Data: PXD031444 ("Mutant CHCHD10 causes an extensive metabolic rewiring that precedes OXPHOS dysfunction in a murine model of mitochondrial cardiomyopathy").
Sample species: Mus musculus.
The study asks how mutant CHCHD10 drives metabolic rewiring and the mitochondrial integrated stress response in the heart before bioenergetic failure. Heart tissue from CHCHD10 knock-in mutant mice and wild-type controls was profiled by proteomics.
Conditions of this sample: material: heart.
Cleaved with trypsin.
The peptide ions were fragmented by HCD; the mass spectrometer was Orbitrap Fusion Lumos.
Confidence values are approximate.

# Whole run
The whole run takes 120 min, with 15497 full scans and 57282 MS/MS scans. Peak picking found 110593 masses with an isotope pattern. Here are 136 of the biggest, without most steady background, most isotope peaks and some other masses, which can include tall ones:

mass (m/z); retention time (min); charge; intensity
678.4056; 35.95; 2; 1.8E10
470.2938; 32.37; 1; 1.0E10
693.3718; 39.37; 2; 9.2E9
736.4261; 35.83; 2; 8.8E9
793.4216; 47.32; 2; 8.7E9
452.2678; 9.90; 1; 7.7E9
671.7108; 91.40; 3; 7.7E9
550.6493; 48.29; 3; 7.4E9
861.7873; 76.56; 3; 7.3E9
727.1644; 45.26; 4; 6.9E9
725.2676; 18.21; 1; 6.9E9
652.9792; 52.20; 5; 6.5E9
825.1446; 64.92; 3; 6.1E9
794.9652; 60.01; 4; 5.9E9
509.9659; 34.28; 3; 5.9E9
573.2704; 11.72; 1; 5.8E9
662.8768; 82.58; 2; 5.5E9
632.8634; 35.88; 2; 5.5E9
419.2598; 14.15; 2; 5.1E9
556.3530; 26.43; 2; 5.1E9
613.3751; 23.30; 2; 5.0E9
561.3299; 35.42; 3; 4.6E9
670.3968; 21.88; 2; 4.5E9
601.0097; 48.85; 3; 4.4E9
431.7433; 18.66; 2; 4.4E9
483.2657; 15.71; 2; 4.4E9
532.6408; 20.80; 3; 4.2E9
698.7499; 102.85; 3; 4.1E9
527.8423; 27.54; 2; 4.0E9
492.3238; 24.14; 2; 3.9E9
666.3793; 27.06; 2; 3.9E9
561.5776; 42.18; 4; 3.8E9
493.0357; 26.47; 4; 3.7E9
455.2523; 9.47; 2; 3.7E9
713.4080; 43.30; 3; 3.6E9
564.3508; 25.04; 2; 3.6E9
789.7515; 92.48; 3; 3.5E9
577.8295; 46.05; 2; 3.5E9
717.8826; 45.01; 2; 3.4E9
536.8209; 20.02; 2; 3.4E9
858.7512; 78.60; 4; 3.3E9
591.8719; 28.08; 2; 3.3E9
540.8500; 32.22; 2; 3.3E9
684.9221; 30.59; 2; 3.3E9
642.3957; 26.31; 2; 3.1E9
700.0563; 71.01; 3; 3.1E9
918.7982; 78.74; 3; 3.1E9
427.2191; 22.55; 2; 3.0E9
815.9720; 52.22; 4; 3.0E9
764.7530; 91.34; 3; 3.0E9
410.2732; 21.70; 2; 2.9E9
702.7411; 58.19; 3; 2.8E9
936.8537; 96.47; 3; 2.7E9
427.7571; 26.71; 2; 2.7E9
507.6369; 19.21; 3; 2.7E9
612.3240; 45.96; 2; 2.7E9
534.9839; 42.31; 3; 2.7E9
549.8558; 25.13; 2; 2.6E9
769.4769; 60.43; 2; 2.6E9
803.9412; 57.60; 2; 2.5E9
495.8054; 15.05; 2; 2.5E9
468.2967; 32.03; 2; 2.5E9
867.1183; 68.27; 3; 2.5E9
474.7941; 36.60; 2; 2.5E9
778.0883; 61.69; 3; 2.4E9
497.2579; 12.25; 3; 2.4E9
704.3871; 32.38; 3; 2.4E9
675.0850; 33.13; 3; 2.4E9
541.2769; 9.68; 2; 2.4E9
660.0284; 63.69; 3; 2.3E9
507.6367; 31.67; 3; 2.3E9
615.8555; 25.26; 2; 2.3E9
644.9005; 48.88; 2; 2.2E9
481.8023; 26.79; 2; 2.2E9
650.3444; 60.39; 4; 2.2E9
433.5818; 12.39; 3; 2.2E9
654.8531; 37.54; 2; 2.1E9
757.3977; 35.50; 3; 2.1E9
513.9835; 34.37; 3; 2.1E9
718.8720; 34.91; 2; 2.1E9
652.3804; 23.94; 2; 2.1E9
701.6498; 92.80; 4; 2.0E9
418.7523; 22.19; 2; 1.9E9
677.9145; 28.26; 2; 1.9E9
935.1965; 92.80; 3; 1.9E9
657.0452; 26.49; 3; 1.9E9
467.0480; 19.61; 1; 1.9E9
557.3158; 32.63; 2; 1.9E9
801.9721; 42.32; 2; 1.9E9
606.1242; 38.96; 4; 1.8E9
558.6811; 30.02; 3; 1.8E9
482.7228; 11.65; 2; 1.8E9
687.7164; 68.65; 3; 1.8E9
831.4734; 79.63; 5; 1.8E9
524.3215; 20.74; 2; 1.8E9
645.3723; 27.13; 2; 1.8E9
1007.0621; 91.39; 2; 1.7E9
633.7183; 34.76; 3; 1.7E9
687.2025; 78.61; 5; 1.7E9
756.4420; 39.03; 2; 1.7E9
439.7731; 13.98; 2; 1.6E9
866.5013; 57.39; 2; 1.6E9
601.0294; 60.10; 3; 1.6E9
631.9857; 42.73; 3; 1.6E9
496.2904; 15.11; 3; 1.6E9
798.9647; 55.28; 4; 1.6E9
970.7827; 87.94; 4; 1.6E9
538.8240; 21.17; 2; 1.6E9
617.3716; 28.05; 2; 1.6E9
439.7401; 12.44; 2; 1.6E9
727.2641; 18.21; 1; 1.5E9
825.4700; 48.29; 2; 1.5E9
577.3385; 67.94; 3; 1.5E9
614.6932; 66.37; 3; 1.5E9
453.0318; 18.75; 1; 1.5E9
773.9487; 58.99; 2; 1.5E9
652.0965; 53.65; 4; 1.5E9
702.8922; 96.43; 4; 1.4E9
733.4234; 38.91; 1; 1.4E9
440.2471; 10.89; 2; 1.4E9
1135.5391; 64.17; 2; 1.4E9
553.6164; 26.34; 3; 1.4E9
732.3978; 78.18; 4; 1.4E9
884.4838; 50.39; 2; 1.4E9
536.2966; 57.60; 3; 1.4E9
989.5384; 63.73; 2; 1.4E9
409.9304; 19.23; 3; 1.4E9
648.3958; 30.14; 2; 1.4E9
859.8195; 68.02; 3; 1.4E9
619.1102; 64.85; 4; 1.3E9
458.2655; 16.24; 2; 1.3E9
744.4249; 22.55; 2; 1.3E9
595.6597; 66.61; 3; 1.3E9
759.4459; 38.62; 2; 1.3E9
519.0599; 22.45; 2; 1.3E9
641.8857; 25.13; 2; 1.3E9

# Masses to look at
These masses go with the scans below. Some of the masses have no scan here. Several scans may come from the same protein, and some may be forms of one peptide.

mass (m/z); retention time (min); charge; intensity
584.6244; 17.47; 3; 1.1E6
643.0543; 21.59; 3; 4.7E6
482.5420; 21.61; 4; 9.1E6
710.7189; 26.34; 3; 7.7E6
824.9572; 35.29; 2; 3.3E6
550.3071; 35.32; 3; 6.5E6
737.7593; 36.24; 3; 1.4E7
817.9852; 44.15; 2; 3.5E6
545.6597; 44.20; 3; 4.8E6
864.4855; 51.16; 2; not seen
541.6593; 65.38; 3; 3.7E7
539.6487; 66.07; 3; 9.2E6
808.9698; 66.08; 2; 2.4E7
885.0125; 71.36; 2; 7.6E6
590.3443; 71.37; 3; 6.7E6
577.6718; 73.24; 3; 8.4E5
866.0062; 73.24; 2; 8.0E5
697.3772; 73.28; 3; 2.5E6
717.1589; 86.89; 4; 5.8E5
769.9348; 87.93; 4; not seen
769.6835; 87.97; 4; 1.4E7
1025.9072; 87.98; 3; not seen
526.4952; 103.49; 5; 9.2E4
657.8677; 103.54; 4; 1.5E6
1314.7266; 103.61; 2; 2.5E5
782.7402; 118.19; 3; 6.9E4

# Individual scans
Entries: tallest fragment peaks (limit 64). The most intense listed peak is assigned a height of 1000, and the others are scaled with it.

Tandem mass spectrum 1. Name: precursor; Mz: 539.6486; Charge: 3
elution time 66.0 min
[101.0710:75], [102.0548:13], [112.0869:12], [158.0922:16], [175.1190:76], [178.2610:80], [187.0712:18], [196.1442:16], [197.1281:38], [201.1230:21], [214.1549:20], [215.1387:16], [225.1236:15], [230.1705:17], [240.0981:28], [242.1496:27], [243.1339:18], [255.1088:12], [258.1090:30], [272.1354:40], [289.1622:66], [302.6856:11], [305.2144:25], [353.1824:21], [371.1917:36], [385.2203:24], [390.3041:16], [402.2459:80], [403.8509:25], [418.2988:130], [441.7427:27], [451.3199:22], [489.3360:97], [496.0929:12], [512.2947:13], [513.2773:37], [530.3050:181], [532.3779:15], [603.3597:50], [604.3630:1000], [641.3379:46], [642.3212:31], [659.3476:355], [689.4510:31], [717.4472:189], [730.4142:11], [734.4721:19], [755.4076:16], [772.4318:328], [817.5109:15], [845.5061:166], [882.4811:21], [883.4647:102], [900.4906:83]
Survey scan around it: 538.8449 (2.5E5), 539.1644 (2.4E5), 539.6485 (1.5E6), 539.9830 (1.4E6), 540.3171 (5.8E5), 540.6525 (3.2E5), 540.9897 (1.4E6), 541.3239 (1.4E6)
ID: (tmtpro)-LADIQIEQLNR 99%
Assignments:
y1 +R	175.12
y2 +N	289.16
y3 +L	402.25
y4 +Q	530.31
y5 +E	659.35
y6 +I	772.43
y7 +Q	900.49
b1 +(tmtpro)-L	418.30
b2 +A	489.34
b3 +D	604.36
b4 +I	717.45
b5 +Q	845.51
y1-NH3	158.09
y2-NH3	272.14
y3-NH3	385.22
y4-H2O	512.29
y4-NH3	513.28
y5-H2O	641.34
y5-NH3	642.32
y6-NH3	755.41
y7-H2O	882.48
y7-NH3	883.46
y7-H2O++	441.74
a1	390.30
a4	689.45
a5	817.51
internal-AD	187.07
internal-IQ-CO	214.15
internal-IE-CO	215.14
internal-IE-H2O	225.12
internal-EQ-H2O	240.10
internal-IQ	242.15
internal-IE	243.13
internal-EQ	258.11
internal-QIE-H2O	353.18
internal-QIE	371.19
Imm-Q	101.07
Imm-E	102.05
Imm-R-NH3	112.09
cleaved tag	305.21

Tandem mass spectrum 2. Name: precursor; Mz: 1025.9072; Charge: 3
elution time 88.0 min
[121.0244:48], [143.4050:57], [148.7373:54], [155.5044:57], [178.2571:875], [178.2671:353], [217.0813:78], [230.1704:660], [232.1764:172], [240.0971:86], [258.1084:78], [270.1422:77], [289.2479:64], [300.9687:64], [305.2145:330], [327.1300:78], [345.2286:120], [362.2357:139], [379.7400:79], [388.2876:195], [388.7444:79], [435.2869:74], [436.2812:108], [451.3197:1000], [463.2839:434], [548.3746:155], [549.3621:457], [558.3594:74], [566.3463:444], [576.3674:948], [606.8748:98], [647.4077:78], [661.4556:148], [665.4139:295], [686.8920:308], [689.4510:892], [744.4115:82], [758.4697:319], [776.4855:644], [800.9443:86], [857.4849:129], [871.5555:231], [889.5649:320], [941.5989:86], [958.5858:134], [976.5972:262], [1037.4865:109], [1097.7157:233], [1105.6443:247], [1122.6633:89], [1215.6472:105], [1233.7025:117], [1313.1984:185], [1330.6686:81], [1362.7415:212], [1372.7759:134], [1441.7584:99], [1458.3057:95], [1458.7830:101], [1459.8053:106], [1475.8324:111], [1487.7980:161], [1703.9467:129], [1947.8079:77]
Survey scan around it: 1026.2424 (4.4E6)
ID: (tmtpro)-GTLLSLSEQELLDC(cam)DK(tmtpro)VDK(tmtpro) 99%
Assignments:
y1 +K(tmtpro)	451.32
y2 +D	566.35
y3 +V	665.41
y4 +K(tmtpro)	1097.72
y4++	549.36
y5++ +D	606.87
y6 +C(cam)	1372.78
y6++	686.89
y7 +D	1487.80
y7++	744.41
y8++ +L	800.94
y9++ +L	857.48
b1 +(tmtpro)-G	362.24
b2 +T	463.28
b3 +L	576.37
b4 +L	689.45
b5 +S	776.49
b6 +L	889.56
b7 +S	976.60
b8 +E	1105.64
b9 +Q	1233.70
b10 +E	1362.74
b11 +L	1475.83
b13 +LD	1703.95
b18++	1313.20
y3-H2O	647.41
b3-H2O	558.36
b5-H2O	758.47
b6-H2O	871.56
b7-H2O	958.59
a2	435.29
a3	548.37
a4	661.46
internal-SE	217.08
internal-EQ-H2O	240.10
internal-EQ	258.11
cleaved tag	305.21

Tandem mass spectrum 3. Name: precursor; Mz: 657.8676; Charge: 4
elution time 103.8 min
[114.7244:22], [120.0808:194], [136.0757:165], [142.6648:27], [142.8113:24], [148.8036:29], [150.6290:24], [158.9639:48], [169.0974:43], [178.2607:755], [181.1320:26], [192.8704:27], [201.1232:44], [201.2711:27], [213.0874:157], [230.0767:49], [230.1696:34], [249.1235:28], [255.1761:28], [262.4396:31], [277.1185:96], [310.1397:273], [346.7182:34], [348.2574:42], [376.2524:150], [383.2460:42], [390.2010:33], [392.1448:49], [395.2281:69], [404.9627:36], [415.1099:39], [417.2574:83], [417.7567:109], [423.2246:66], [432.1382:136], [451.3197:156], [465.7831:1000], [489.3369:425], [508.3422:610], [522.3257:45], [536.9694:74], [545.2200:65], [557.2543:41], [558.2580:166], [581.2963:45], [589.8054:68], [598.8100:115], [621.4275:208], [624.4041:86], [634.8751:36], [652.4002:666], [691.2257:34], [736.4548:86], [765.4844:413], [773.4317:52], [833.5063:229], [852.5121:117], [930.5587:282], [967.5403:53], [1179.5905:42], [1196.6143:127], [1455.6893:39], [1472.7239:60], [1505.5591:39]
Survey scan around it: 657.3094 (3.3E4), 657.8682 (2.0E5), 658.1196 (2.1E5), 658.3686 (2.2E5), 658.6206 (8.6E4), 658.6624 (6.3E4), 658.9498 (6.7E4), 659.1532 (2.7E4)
ID: (tmtpro)-ALYLSDNDFEILPPDIGK(tmtpro) 99%
Assignments:
y1 +K(tmtpro)	451.32
y2 +G	508.34
y3 +I	621.43
y4 +D	736.45
y5 +P	833.51
y5++	417.26
y6 +P	930.56
y6++	465.78
y7++ +L	522.33
b1 +(tmtpro)-A	376.25
b2 +L	489.34
b3 +Y	652.40
b4 +L	765.48
b5 +S	852.51
b6 +D	967.54
b8 +ND	1196.61
b10 +FE	1472.72
y9-NH3++	634.88
b8-NH3	1179.59
b10-NH3	1455.69
a1	348.26
a3	624.40
internal-LS	201.12
internal-PD	213.09
internal-DN	230.08
internal-FE-CO	249.12
internal-FE	277.12
internal-PPD	310.14
internal-FEI	390.20
internal-DFE	392.14
internal-LPPD	423.22
internal-SDND	432.14
Imm-F	120.08
Imm-Y	136.08

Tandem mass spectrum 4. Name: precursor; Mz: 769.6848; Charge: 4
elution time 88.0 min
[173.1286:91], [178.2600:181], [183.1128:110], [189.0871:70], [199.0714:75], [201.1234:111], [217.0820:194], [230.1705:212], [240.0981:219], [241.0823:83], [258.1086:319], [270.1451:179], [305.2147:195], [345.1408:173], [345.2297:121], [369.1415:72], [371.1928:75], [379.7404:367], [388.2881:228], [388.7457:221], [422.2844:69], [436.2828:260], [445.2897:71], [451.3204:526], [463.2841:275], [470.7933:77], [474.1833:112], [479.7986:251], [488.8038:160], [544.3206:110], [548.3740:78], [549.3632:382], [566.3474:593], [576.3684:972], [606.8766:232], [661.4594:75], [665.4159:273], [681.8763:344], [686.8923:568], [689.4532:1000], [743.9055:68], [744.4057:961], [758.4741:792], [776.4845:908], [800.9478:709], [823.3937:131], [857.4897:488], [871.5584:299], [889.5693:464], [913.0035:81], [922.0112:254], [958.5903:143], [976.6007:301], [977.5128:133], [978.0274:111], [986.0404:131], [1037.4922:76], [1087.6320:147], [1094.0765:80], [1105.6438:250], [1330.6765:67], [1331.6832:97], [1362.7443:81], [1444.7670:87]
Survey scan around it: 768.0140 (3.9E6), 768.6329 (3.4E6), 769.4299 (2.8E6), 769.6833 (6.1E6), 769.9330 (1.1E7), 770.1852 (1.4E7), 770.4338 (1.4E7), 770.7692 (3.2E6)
The same neutral mass as scan 2, at another charge and at about the same time. The peaks in common include that scan's y2, y3, y4++, y5++, y6++, y7++, y8++ and y9++.
ID: (tmtpro)-GTLLSLSEQELLDC(cam)DK(tmtpro)VDK(tmtpro) 99%
Assignments:
y1 +K(tmtpro)	451.32
y2 +D	566.35
y3 +V	665.42
y4++ +K(tmtpro)	549.36
y5++ +D	606.88
y6++ +C(cam)	686.89
y7++ +D	744.41
y8++ +L	800.95
y9++ +L	857.49
y10++ +E	922.01
y11++ +Q	986.04
y13++ +SE	1094.08
b2 +(tmtpro)-GT	463.28
b3 +L	576.37
b4 +L	689.45
b5 +S	776.48
b6 +L	889.57
b7 +S	976.60
b8 +E	1105.64
b10 +QE	1362.74
y10-H2O++	913.00
b5-H2O	758.47
b6-H2O	871.56
b7-H2O	958.59
b8-H2O	1087.63
a3	548.37
a4	661.46
internal-LS-CO	173.13
internal-LS-H2O	183.11
internal-SE-CO	189.09
internal-SE-H2O	199.07
internal-LS	201.12
internal-SE	217.08
internal-EQ-H2O	240.10
internal-EQ	258.11
internal-SEQ	345.14
internal-QEL	371.19
internal-SEQE	474.18
internal-DC(cam)DK(tmtpro)	823.39
cleaved tag	305.21

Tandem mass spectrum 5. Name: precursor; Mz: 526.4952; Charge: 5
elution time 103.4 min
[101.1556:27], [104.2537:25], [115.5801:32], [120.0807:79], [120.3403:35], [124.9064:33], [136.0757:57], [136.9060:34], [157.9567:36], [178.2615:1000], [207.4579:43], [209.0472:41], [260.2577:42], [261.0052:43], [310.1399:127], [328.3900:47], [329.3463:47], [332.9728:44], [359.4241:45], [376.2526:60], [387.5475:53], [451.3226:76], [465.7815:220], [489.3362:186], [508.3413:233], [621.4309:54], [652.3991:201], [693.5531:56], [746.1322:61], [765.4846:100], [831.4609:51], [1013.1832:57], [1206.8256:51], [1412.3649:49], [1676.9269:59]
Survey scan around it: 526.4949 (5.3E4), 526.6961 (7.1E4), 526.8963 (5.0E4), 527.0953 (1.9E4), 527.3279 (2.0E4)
Same neutral mass as scan 3, at another charge and at about the same time. The peaks in common include that scan's b1, b2, b3, b4, y1, y2, y3 and y6++.
ID: (tmtpro)-ALYLSDNDFEILPPDIGK(tmtpro) 99%
Assignments:
y1 +K(tmtpro)	451.32
y2 +G	508.34
y3 +I	621.43
y6++ +PPD	465.78
y12++	831.46
b1 +(tmtpro)-A	376.25
b2 +L	489.34
b3 +Y	652.40
b4 +L	765.48
internal-PPD	310.14
Imm-F	120.08
Imm-Y	136.08

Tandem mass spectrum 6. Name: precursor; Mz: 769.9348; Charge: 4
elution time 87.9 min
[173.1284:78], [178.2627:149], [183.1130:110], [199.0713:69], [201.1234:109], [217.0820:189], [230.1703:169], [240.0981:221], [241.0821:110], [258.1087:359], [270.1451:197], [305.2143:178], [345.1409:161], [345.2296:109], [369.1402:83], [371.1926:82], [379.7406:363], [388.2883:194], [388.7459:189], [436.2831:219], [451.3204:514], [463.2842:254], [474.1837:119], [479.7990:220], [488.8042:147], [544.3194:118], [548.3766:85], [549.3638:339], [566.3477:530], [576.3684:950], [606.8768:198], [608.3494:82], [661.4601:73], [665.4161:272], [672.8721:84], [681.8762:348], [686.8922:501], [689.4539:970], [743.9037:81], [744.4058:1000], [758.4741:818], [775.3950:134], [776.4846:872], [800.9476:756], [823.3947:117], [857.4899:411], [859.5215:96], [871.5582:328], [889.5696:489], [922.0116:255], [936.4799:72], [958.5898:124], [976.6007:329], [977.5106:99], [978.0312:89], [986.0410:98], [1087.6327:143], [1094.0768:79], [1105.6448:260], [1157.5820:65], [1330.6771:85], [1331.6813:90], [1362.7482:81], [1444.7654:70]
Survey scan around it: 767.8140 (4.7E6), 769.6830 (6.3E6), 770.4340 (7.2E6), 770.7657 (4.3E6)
ID: (tmtpro)-GTLLSLSEQELLDC(cam)DK(tmtpro)VDK(tmtpro) via the M+1 peak 99%
Assignments:
y1 +K(tmtpro)	451.32
y2 +D	566.35
y3 +V	665.42
y4++ +K(tmtpro)	549.36
y5++ +D	606.88
y6++ +C(cam)	686.89
y7++ +D	744.41
y8++ +L	800.95
y9++ +L	857.49
y10++ +E	922.01
y11++ +Q	986.04
y13++ +SE	1094.08
b2 +(tmtpro)-GT	463.28
b3 +L	576.37
b4 +L	689.45
b5 +S	776.48
b6 +L	889.57
b7 +S	976.60
b8 +E	1105.64
b10 +QE	1362.75
b5-H2O	758.47
b6-H2O	871.56
b7-H2O	958.59
b8-H2O	1087.63
a3	548.38
a4	661.46
internal-LS-CO	173.13
internal-LS-H2O	183.11
internal-SE-H2O	199.07
internal-LS	201.12
internal-SE	217.08
internal-EQ-H2O	240.10
internal-EQ	258.11
internal-SEQ	345.14
internal-QEL	371.19
internal-SEQE	474.18
internal-DC(cam)DK(tmtpro)	823.39
cleaved tag	305.21

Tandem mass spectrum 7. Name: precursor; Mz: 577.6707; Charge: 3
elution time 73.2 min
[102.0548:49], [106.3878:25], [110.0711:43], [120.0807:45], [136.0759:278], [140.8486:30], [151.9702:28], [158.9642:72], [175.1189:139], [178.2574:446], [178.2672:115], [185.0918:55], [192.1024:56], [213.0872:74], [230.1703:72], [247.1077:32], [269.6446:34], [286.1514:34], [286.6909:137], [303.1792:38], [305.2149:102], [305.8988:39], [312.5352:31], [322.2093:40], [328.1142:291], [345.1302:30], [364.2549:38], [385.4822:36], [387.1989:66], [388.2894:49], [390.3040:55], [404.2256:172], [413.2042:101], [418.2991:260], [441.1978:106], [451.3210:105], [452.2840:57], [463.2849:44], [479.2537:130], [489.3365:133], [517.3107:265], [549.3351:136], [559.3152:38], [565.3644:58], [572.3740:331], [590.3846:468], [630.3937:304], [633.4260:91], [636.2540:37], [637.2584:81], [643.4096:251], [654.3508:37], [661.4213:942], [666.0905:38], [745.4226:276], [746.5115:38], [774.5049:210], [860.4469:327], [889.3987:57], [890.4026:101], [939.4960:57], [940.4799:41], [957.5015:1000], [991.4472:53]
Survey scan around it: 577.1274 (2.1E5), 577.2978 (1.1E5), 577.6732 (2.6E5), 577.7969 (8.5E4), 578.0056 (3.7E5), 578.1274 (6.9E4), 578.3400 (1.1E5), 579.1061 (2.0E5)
ID: (tmtpro)-IATALPDDIITQR 99%
Assignments:
y1 +R	175.12
y2 +Q	303.18
y3 +T	404.23
y4 +I	517.31
y5 +I	630.39
y6 +D	745.42
y7 +D	860.45
y8 +P	957.50
y8++	479.25
b1 +(tmtpro)-I	418.30
b2 +A	489.34
b3 +T	590.38
b4 +A	661.42
b5 +L	774.50
y2-NH3	286.15
y3-NH3	387.20
y8-H2O	939.50
y8-NH3	940.48
b3-H2O	572.37
b4-H2O	643.41
a1	390.30
a4	633.43
a5	746.51
internal-PD-CO	185.09
internal-PD	213.09
internal-PDD	328.11
internal-LPDD	441.20
cleaved tag	305.21

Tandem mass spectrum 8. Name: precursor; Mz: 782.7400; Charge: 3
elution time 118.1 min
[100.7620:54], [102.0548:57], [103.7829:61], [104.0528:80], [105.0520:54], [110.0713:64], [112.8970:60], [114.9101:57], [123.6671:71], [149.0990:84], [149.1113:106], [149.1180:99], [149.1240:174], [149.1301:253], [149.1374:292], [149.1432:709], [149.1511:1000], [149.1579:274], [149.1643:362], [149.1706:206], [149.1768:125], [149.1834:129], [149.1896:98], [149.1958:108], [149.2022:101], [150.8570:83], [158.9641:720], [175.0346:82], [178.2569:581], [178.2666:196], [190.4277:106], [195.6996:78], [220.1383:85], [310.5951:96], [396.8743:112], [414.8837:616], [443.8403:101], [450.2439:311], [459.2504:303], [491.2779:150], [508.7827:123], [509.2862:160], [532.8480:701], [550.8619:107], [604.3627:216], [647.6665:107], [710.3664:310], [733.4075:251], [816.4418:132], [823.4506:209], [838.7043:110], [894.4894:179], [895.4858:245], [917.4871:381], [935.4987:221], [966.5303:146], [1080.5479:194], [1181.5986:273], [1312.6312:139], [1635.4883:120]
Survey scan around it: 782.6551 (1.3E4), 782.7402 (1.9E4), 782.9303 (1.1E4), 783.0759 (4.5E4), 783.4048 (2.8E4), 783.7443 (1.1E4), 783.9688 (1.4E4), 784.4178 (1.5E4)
ID: (tmtpro)-EGIETTVMTDAAIFAVMSR 99%
Assignments:
y6	710.37
y7 +I	823.45
y8 +A	894.49
y10 +DA	1080.55
y11 +T	1181.60
y12 +M	1312.63
b2 +(tmtpro)-EG	491.28
b3 +I	604.36
b4 +E	733.41
b6 +TT	935.50
b5-H2O	816.44
b6-H2O	917.49
Imm-E	102.05
Imm-M	104.05

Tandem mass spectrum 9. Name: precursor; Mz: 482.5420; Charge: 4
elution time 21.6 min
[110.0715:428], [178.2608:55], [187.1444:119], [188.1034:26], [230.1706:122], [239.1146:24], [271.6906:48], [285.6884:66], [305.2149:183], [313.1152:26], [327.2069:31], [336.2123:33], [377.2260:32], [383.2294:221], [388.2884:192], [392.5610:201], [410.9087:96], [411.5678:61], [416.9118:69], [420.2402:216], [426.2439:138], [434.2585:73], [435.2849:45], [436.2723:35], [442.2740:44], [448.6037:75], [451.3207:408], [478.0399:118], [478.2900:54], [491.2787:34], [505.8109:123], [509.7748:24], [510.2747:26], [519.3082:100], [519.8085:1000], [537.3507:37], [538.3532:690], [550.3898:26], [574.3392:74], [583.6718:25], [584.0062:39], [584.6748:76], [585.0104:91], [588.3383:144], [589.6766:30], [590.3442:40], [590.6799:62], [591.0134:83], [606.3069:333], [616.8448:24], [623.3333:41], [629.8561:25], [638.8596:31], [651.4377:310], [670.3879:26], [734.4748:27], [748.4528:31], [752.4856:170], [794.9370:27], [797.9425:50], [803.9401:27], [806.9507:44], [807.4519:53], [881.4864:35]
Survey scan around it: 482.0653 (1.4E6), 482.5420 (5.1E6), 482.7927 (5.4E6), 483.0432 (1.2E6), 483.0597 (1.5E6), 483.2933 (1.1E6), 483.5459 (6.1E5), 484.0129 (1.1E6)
ID: (tmtpro)-EGDK(tmtpro)HTLSK(tmtpro) 99%
Assignments:
y1 +K(tmtpro)	451.32
y2 +S	538.35
y3 +L	651.44
y4 +T	752.49
b1 +(tmtpro)-E	434.26
b2 +G	491.28
b3 +D	606.31
b4++ +K(tmtpro)	519.81
b5++ +H	588.34
b5+++	392.56
b6++ +T	638.86
b6+++	426.24
y4-H2O	734.47
y5-H2O++	436.27
b6-H2O++	629.86
p-H2O++++	478.04
p-NH3++++	478.29
internal-HT	239.11
Imm-H	110.07
cleaved tag	305.21

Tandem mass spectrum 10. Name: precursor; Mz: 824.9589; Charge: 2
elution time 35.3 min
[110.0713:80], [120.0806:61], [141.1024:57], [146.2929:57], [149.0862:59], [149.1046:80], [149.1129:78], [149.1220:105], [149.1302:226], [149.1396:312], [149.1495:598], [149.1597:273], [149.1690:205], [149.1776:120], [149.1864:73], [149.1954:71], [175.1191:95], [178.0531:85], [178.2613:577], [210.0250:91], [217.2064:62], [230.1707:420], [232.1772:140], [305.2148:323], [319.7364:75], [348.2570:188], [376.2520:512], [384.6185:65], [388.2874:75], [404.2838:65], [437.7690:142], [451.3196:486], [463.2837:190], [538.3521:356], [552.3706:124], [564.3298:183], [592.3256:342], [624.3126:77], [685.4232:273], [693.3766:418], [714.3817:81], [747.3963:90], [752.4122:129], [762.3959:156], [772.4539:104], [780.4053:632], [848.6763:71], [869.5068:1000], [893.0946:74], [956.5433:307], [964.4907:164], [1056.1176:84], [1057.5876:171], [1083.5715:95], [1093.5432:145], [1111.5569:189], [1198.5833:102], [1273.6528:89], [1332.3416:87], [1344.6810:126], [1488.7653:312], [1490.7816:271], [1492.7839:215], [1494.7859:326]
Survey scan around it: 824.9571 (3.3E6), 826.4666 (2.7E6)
ID: (tmtpro)-ASETSPSFSK(tmtpro) 99%
Assignments:
y1 +K(tmtpro)	451.32
y2 +S	538.35
y3 +F	685.42
y4 +S	772.45
y5 +P	869.51
y6 +S	956.54
y7 +T	1057.59
y9 +SE	1273.65
b1 +(tmtpro)-A	376.25
b2 +S	463.28
b3 +E	592.33
b4 +T	693.38
b5 +S	780.41
b7 +PS	964.49
b8 +F	1111.56
b9 +S	1198.58
b5-H2O	762.40
b8-H2O	1093.54
a1	348.26
a3	564.33
a5	752.41
a8	1083.57
Imm-F	120.08
cleaved tag	305.21

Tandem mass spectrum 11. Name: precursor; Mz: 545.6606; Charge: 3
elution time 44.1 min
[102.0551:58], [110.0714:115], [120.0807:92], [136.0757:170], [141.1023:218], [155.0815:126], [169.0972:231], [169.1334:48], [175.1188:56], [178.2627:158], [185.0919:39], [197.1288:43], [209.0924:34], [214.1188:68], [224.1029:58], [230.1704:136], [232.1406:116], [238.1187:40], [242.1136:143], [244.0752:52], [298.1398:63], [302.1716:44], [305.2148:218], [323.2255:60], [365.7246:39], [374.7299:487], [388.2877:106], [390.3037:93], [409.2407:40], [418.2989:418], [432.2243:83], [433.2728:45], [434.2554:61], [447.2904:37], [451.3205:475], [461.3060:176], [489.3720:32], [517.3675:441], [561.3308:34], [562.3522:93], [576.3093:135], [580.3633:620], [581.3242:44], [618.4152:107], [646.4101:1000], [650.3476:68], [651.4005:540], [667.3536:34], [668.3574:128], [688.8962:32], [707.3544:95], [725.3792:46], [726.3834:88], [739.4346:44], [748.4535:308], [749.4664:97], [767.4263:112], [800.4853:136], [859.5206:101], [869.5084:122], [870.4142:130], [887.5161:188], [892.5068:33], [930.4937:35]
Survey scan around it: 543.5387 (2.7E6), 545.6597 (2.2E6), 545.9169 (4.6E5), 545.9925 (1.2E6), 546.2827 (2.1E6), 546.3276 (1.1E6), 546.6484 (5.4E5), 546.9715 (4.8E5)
ID: (tmtpro)-LVEPGSPAEK(tmtpro) 99%
Assignments:
y1 +K(tmtpro)	451.32
y2 +E	580.36
y3 +A	651.40
y4 +P	748.45
y4++	374.73
y6 +GS	892.51
b1 +(tmtpro)-L	418.30
b2 +V	517.37
b3 +E	646.41
b5 +PG	800.49
b6 +S	887.52
y2-H2O	562.35
y4-H2O++	365.72
y5-H2O++	409.24
b6-H2O	869.51
a1	390.30
a2	489.37
a3	618.42
a6	859.52
internal-PA-CO	141.10
internal-PG	155.08
internal-PA	169.10
internal-SP	185.09
internal-PGS-H2O	224.10
internal-PGS	242.11
internal-PAE	298.14
Imm-E	102.06
cleaved tag	305.21

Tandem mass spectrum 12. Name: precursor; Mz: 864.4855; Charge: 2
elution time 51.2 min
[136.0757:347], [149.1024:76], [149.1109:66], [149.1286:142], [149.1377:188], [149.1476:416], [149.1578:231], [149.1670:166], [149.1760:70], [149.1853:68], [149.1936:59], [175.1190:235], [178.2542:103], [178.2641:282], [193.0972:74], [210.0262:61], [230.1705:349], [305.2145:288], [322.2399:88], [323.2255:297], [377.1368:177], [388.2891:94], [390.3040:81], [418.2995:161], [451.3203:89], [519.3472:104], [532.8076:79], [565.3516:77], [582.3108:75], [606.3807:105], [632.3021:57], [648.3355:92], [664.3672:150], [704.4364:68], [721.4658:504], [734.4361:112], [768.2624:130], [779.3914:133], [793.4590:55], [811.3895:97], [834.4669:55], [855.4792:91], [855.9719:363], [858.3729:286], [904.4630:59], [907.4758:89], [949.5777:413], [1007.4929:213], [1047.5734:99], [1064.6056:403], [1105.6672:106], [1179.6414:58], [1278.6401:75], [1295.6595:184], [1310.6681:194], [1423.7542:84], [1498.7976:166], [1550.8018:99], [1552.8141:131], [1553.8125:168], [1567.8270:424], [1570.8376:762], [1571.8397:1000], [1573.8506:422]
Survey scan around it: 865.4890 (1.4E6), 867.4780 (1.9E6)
ID: (tmtpro)-LMDDLDRNK(tmtpro) 99%
Assignments:
y1 +K(tmtpro)	451.32
y3 +RN	721.47
y5 +LD	949.58
y6 +D	1064.61
y6++	532.81
y7 +D	1179.64
y8 +M	1310.67
b1 +(tmtpro)-L	418.30
b3 +MD	664.37
b4 +D	779.39
b6 +LD	1007.49
b7++ +R	582.31
y3-NH3	704.44
y6-NH3	1047.57
a1	390.30
p-H2O++	855.48
p-NH3++	855.97
cleaved tag	305.21

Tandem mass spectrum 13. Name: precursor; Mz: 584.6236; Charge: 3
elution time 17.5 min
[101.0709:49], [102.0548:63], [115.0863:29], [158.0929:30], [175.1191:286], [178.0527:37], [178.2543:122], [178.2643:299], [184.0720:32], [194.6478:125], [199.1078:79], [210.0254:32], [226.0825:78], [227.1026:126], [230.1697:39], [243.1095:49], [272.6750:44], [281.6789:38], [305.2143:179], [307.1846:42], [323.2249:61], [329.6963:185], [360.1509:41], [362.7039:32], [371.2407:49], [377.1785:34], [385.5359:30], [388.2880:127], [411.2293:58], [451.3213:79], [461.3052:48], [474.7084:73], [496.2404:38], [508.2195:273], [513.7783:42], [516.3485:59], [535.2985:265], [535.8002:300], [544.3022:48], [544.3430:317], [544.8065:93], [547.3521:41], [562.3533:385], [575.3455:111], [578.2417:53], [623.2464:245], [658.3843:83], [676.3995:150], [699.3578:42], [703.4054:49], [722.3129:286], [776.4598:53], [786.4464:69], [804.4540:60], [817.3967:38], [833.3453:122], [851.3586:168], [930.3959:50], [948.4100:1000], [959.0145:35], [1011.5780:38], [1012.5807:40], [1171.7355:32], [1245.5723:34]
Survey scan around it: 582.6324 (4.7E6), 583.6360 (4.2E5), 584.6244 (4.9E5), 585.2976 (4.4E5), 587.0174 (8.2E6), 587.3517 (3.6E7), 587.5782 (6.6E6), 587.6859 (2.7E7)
ID: EK(tmtpro)NQPEVDMSDR 99%
Assignments:
y1 +R	175.12
y3 +SD	377.18
y4 +M	508.22
y5 +D	623.25
y6 +V	722.31
y7 +E	851.36
y8 +P	948.41
y8++	474.71
b2 +EK(tmtpro)	562.35
b2++	281.68
b3 +N	676.40
b4 +Q	804.45
y1-NH3	158.09
y3-NH3	360.15
y7-H2O	833.35
y8-H2O	930.40
b2-H2O	544.34
b2-H2O++	272.68
b3-H2O	658.38
b3-H2O++	329.70
b4-H2O	786.45
a1	102.05
a4	776.46
internal-PE-CO	199.11
internal-PE	227.10
internal-NQ	243.11
internal-K(tmtpro)N	547.35
Imm-Q	101.07
cleaved tag	305.21

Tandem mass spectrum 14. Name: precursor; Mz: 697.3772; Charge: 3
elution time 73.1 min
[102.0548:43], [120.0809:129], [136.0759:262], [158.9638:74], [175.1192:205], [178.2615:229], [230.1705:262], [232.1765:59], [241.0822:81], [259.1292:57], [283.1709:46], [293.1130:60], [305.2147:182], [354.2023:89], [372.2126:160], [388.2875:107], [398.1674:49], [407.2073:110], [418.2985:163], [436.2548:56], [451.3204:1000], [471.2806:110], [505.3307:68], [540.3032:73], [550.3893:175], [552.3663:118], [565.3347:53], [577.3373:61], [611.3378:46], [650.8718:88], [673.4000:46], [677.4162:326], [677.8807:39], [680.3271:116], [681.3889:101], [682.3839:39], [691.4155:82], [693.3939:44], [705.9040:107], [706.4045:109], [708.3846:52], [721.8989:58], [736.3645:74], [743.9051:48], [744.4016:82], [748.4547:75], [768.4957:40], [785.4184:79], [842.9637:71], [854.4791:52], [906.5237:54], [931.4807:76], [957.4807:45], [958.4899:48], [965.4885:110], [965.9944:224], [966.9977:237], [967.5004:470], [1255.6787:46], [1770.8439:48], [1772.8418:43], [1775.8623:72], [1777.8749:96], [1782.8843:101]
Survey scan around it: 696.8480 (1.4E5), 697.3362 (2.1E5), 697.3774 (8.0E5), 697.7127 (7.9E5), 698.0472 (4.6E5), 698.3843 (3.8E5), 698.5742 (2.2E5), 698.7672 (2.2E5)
ID: (tmtpro)-MEDIK(tmtpro)ESIETMR 90%
Assignments:
y1 +R	175.12
y3 +TM	407.21
y6 +SIE	736.36
y9++ +IK(tmtpro)E	705.90
b1 +(tmtpro)-M	436.25
b3 +ED	680.33
b6++ +IK(tmtpro)E	677.88
Imm-E	102.05
cleaved tag	305.21
y9++ iso1	706.40

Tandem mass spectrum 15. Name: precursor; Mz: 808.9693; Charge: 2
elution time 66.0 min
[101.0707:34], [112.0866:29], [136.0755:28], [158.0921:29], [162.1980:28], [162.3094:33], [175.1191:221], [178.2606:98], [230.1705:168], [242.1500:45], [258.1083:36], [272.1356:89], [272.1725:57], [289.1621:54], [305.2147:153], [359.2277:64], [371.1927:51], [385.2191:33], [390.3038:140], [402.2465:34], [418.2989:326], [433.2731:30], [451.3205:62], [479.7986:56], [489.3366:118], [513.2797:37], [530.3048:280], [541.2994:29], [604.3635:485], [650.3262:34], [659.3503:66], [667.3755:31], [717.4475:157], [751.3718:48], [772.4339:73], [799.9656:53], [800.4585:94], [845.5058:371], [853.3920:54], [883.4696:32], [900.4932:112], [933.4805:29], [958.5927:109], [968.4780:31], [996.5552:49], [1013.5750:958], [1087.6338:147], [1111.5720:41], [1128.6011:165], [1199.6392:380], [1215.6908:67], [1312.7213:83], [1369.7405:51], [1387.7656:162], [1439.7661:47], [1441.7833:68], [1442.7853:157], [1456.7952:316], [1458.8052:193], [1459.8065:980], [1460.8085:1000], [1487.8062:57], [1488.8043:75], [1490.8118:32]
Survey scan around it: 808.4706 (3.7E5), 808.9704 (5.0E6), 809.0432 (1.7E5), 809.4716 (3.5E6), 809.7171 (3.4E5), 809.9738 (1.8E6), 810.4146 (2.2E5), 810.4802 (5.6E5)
The same neutral mass as scan 1, at another charge and at about the same time. Recurring here: that scan's b5, y1, y2, y3, y4, y5, y6 and y7.
ID: (tmtpro)-LADIQIEQLNR 99%
Assignments:
y1 +R	175.12
y2 +N	289.16
y3 +L	402.25
y4 +Q	530.30
y5 +E	659.35
y6 +I	772.43
y7 +Q	900.49
y8 +I	1013.58
y9 +D	1128.60
y10 +A	1199.64
b1 +(tmtpro)-L	418.30
b2 +A	489.34
b3 +D	604.36
b4 +I	717.45
b5 +Q	845.51
b6 +I	958.59
b7 +E	1087.63
b8 +Q	1215.69
y1-NH3	158.09
y2-NH3	272.14
y3-NH3	385.22
y4-NH3	513.28
y7-NH3	883.47
y8-NH3	996.56
y9-NH3	1111.57
a1	390.30
p-H2O++	799.97
p-NH3++	800.46
internal-IQ	242.15
internal-EQ	258.11
internal-QIE	371.19
Imm-Q	101.07
Imm-R-NH3	112.09
cleaved tag	305.21

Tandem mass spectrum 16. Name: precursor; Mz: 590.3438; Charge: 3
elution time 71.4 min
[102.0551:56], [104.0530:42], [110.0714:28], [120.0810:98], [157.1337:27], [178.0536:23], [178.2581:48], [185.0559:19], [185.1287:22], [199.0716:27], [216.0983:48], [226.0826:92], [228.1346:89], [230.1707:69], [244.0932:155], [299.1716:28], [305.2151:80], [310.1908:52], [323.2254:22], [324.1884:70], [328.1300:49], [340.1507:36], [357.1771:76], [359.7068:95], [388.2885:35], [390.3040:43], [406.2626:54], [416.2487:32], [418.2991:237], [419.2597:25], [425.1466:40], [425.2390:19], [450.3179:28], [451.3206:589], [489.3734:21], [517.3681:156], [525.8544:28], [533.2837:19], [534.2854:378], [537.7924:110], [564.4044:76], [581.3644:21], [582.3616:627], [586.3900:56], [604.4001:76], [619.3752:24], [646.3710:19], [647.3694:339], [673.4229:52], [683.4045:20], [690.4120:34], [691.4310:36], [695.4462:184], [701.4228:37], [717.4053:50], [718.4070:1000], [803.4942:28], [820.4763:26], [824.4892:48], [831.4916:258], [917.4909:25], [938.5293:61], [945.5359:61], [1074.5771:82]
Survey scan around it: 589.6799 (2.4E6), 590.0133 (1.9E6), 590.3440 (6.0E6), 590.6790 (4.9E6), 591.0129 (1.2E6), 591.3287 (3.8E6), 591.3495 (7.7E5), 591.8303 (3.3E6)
ID: (tmtpro)-NDIAINELMK(tmtpro) 99%
Assignments:
y1 +K(tmtpro)	451.32
y2 +M	582.36
y3 +L	695.45
y4 +E	824.49
y5 +N	938.53
b1 +(tmtpro)-N	419.26
b2 +D	534.29
b3 +I	647.37
b4 +A	718.41
b5 +I	831.49
b6 +N	945.54
b7 +E	1074.58
a3	619.38
a4	690.41
a5	803.49
internal-IA-CO	157.13
internal-IA	185.13
internal-NE-CO	216.10
internal-NE-H2O	226.08
internal-IN	228.13
internal-NE	244.09
internal-AIN	299.17
internal-INE	357.18
Imm-E	102.06
Imm-M	104.05
cleaved tag	305.22

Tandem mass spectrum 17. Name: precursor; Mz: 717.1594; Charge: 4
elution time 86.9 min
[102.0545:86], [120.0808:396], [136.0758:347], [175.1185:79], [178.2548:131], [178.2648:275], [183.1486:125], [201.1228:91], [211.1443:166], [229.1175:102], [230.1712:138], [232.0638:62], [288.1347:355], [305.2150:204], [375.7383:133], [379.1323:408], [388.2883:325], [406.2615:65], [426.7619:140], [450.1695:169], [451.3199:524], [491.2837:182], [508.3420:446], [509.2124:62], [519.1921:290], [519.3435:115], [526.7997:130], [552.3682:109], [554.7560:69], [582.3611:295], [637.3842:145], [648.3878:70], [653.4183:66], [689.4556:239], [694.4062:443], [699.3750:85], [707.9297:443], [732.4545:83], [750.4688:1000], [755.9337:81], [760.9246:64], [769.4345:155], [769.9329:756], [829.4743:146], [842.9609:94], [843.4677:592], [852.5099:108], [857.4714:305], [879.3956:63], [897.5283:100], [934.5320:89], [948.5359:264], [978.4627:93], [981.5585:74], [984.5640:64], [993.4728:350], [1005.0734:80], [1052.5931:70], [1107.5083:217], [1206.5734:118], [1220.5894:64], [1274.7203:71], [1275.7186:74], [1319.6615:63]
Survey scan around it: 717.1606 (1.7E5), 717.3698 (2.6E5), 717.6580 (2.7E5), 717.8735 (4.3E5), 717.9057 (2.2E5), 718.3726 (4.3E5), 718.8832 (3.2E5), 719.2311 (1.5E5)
ID: (tmtpro)-TIEDDDLK(tmtpro)FPLIYGEGK(tmtpro) 99%
Assignments:
y1 +K(tmtpro)	451.32
y2 +G	508.34
y3 +E	637.38
y4 +G	694.41
y5 +Y	857.47
b1 +(tmtpro)-T	406.26
b2 +I	519.34
b3 +E	648.39
b6 +DDD	993.47
b8++ +LK(tmtpro)	769.93
b9++ +F	843.47
b11++ +PL	948.54
b12++ +I	1005.07
b8-H2O++	760.92
Imm-E	102.05
Imm-F	120.08
Imm-Y	136.08
cleaved tag	305.22

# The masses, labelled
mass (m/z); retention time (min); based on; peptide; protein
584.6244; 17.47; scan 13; EK(tmtpro)NQPEVDMSDR; Rsu1
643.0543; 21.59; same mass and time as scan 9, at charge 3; (tmtpro)-EGDK(tmtpro)HTLSK(tmtpro); S100a6
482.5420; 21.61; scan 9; (tmtpro)-EGDK(tmtpro)HTLSK(tmtpro); S100a6
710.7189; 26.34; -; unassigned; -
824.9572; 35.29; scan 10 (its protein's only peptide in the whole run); (tmtpro)-ASETSPSFSK(tmtpro); Atxn2 (rests on one peptide)
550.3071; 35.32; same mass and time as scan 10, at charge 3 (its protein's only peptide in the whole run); (tmtpro)-ASETSPSFSK(tmtpro); Atxn2 (rests on one peptide)
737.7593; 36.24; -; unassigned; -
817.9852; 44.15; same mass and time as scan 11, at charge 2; (tmtpro)-LVEPGSPAEK(tmtpro); Nherf1
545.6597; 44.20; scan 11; (tmtpro)-LVEPGSPAEK(tmtpro); Nherf1
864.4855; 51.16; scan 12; (tmtpro)-LMDDLDRNK(tmtpro); S100a6
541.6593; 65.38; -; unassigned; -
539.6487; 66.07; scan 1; (tmtpro)-LADIQIEQLNR; Pfdn1
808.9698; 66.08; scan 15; (tmtpro)-LADIQIEQLNR; Pfdn1
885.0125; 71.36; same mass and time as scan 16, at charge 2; (tmtpro)-NDIAINELMK(tmtpro); Psmd7
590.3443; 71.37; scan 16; (tmtpro)-NDIAINELMK(tmtpro); Psmd7
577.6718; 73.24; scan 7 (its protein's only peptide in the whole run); (tmtpro)-IATALPDDIITQR; Dnajc1 (rests on one peptide)
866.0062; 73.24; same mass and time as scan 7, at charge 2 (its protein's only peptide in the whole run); (tmtpro)-IATALPDDIITQR; Dnajc1 (rests on one peptide)
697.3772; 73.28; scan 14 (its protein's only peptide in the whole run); (tmtpro)-MEDIK(tmtpro)ESIETMR; Tmed1 (rests on one peptide)
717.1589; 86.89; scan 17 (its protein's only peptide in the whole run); (tmtpro)-TIEDDDLK(tmtpro)FPLIYGEGK(tmtpro); Ppm1h (rests on one peptide)
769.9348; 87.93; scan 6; (tmtpro)-GTLLSLSEQELLDC(cam)DK(tmtpro)VDK(tmtpro) via the M+1 peak; Ctsf
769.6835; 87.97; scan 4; (tmtpro)-GTLLSLSEQELLDC(cam)DK(tmtpro)VDK(tmtpro); Ctsf
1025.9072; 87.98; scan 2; (tmtpro)-GTLLSLSEQELLDC(cam)DK(tmtpro)VDK(tmtpro); Ctsf
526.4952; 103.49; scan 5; (tmtpro)-ALYLSDNDFEILPPDIGK(tmtpro); Rsu1
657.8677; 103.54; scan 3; (tmtpro)-ALYLSDNDFEILPPDIGK(tmtpro); Rsu1
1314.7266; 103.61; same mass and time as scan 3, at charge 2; (tmtpro)-ALYLSDNDFEILPPDIGK(tmtpro); Rsu1
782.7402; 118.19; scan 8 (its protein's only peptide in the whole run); (tmtpro)-EGIETTVMTDAAIFAVMSR; Eif2b2 (rests on one peptide)

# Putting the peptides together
- Scans 3, 5 and 13: 2 peptides of Ras suppressor protein 1 (Rsu1, Q01730). These scans cover residues 14-25 and 138-155 of its 277 residues.
- Scans 9 and 12: 2 peptides of Protein S100-A6 (S100a6, P14069). These scans cover residues 23-31 and 56-64 of its 89 residues.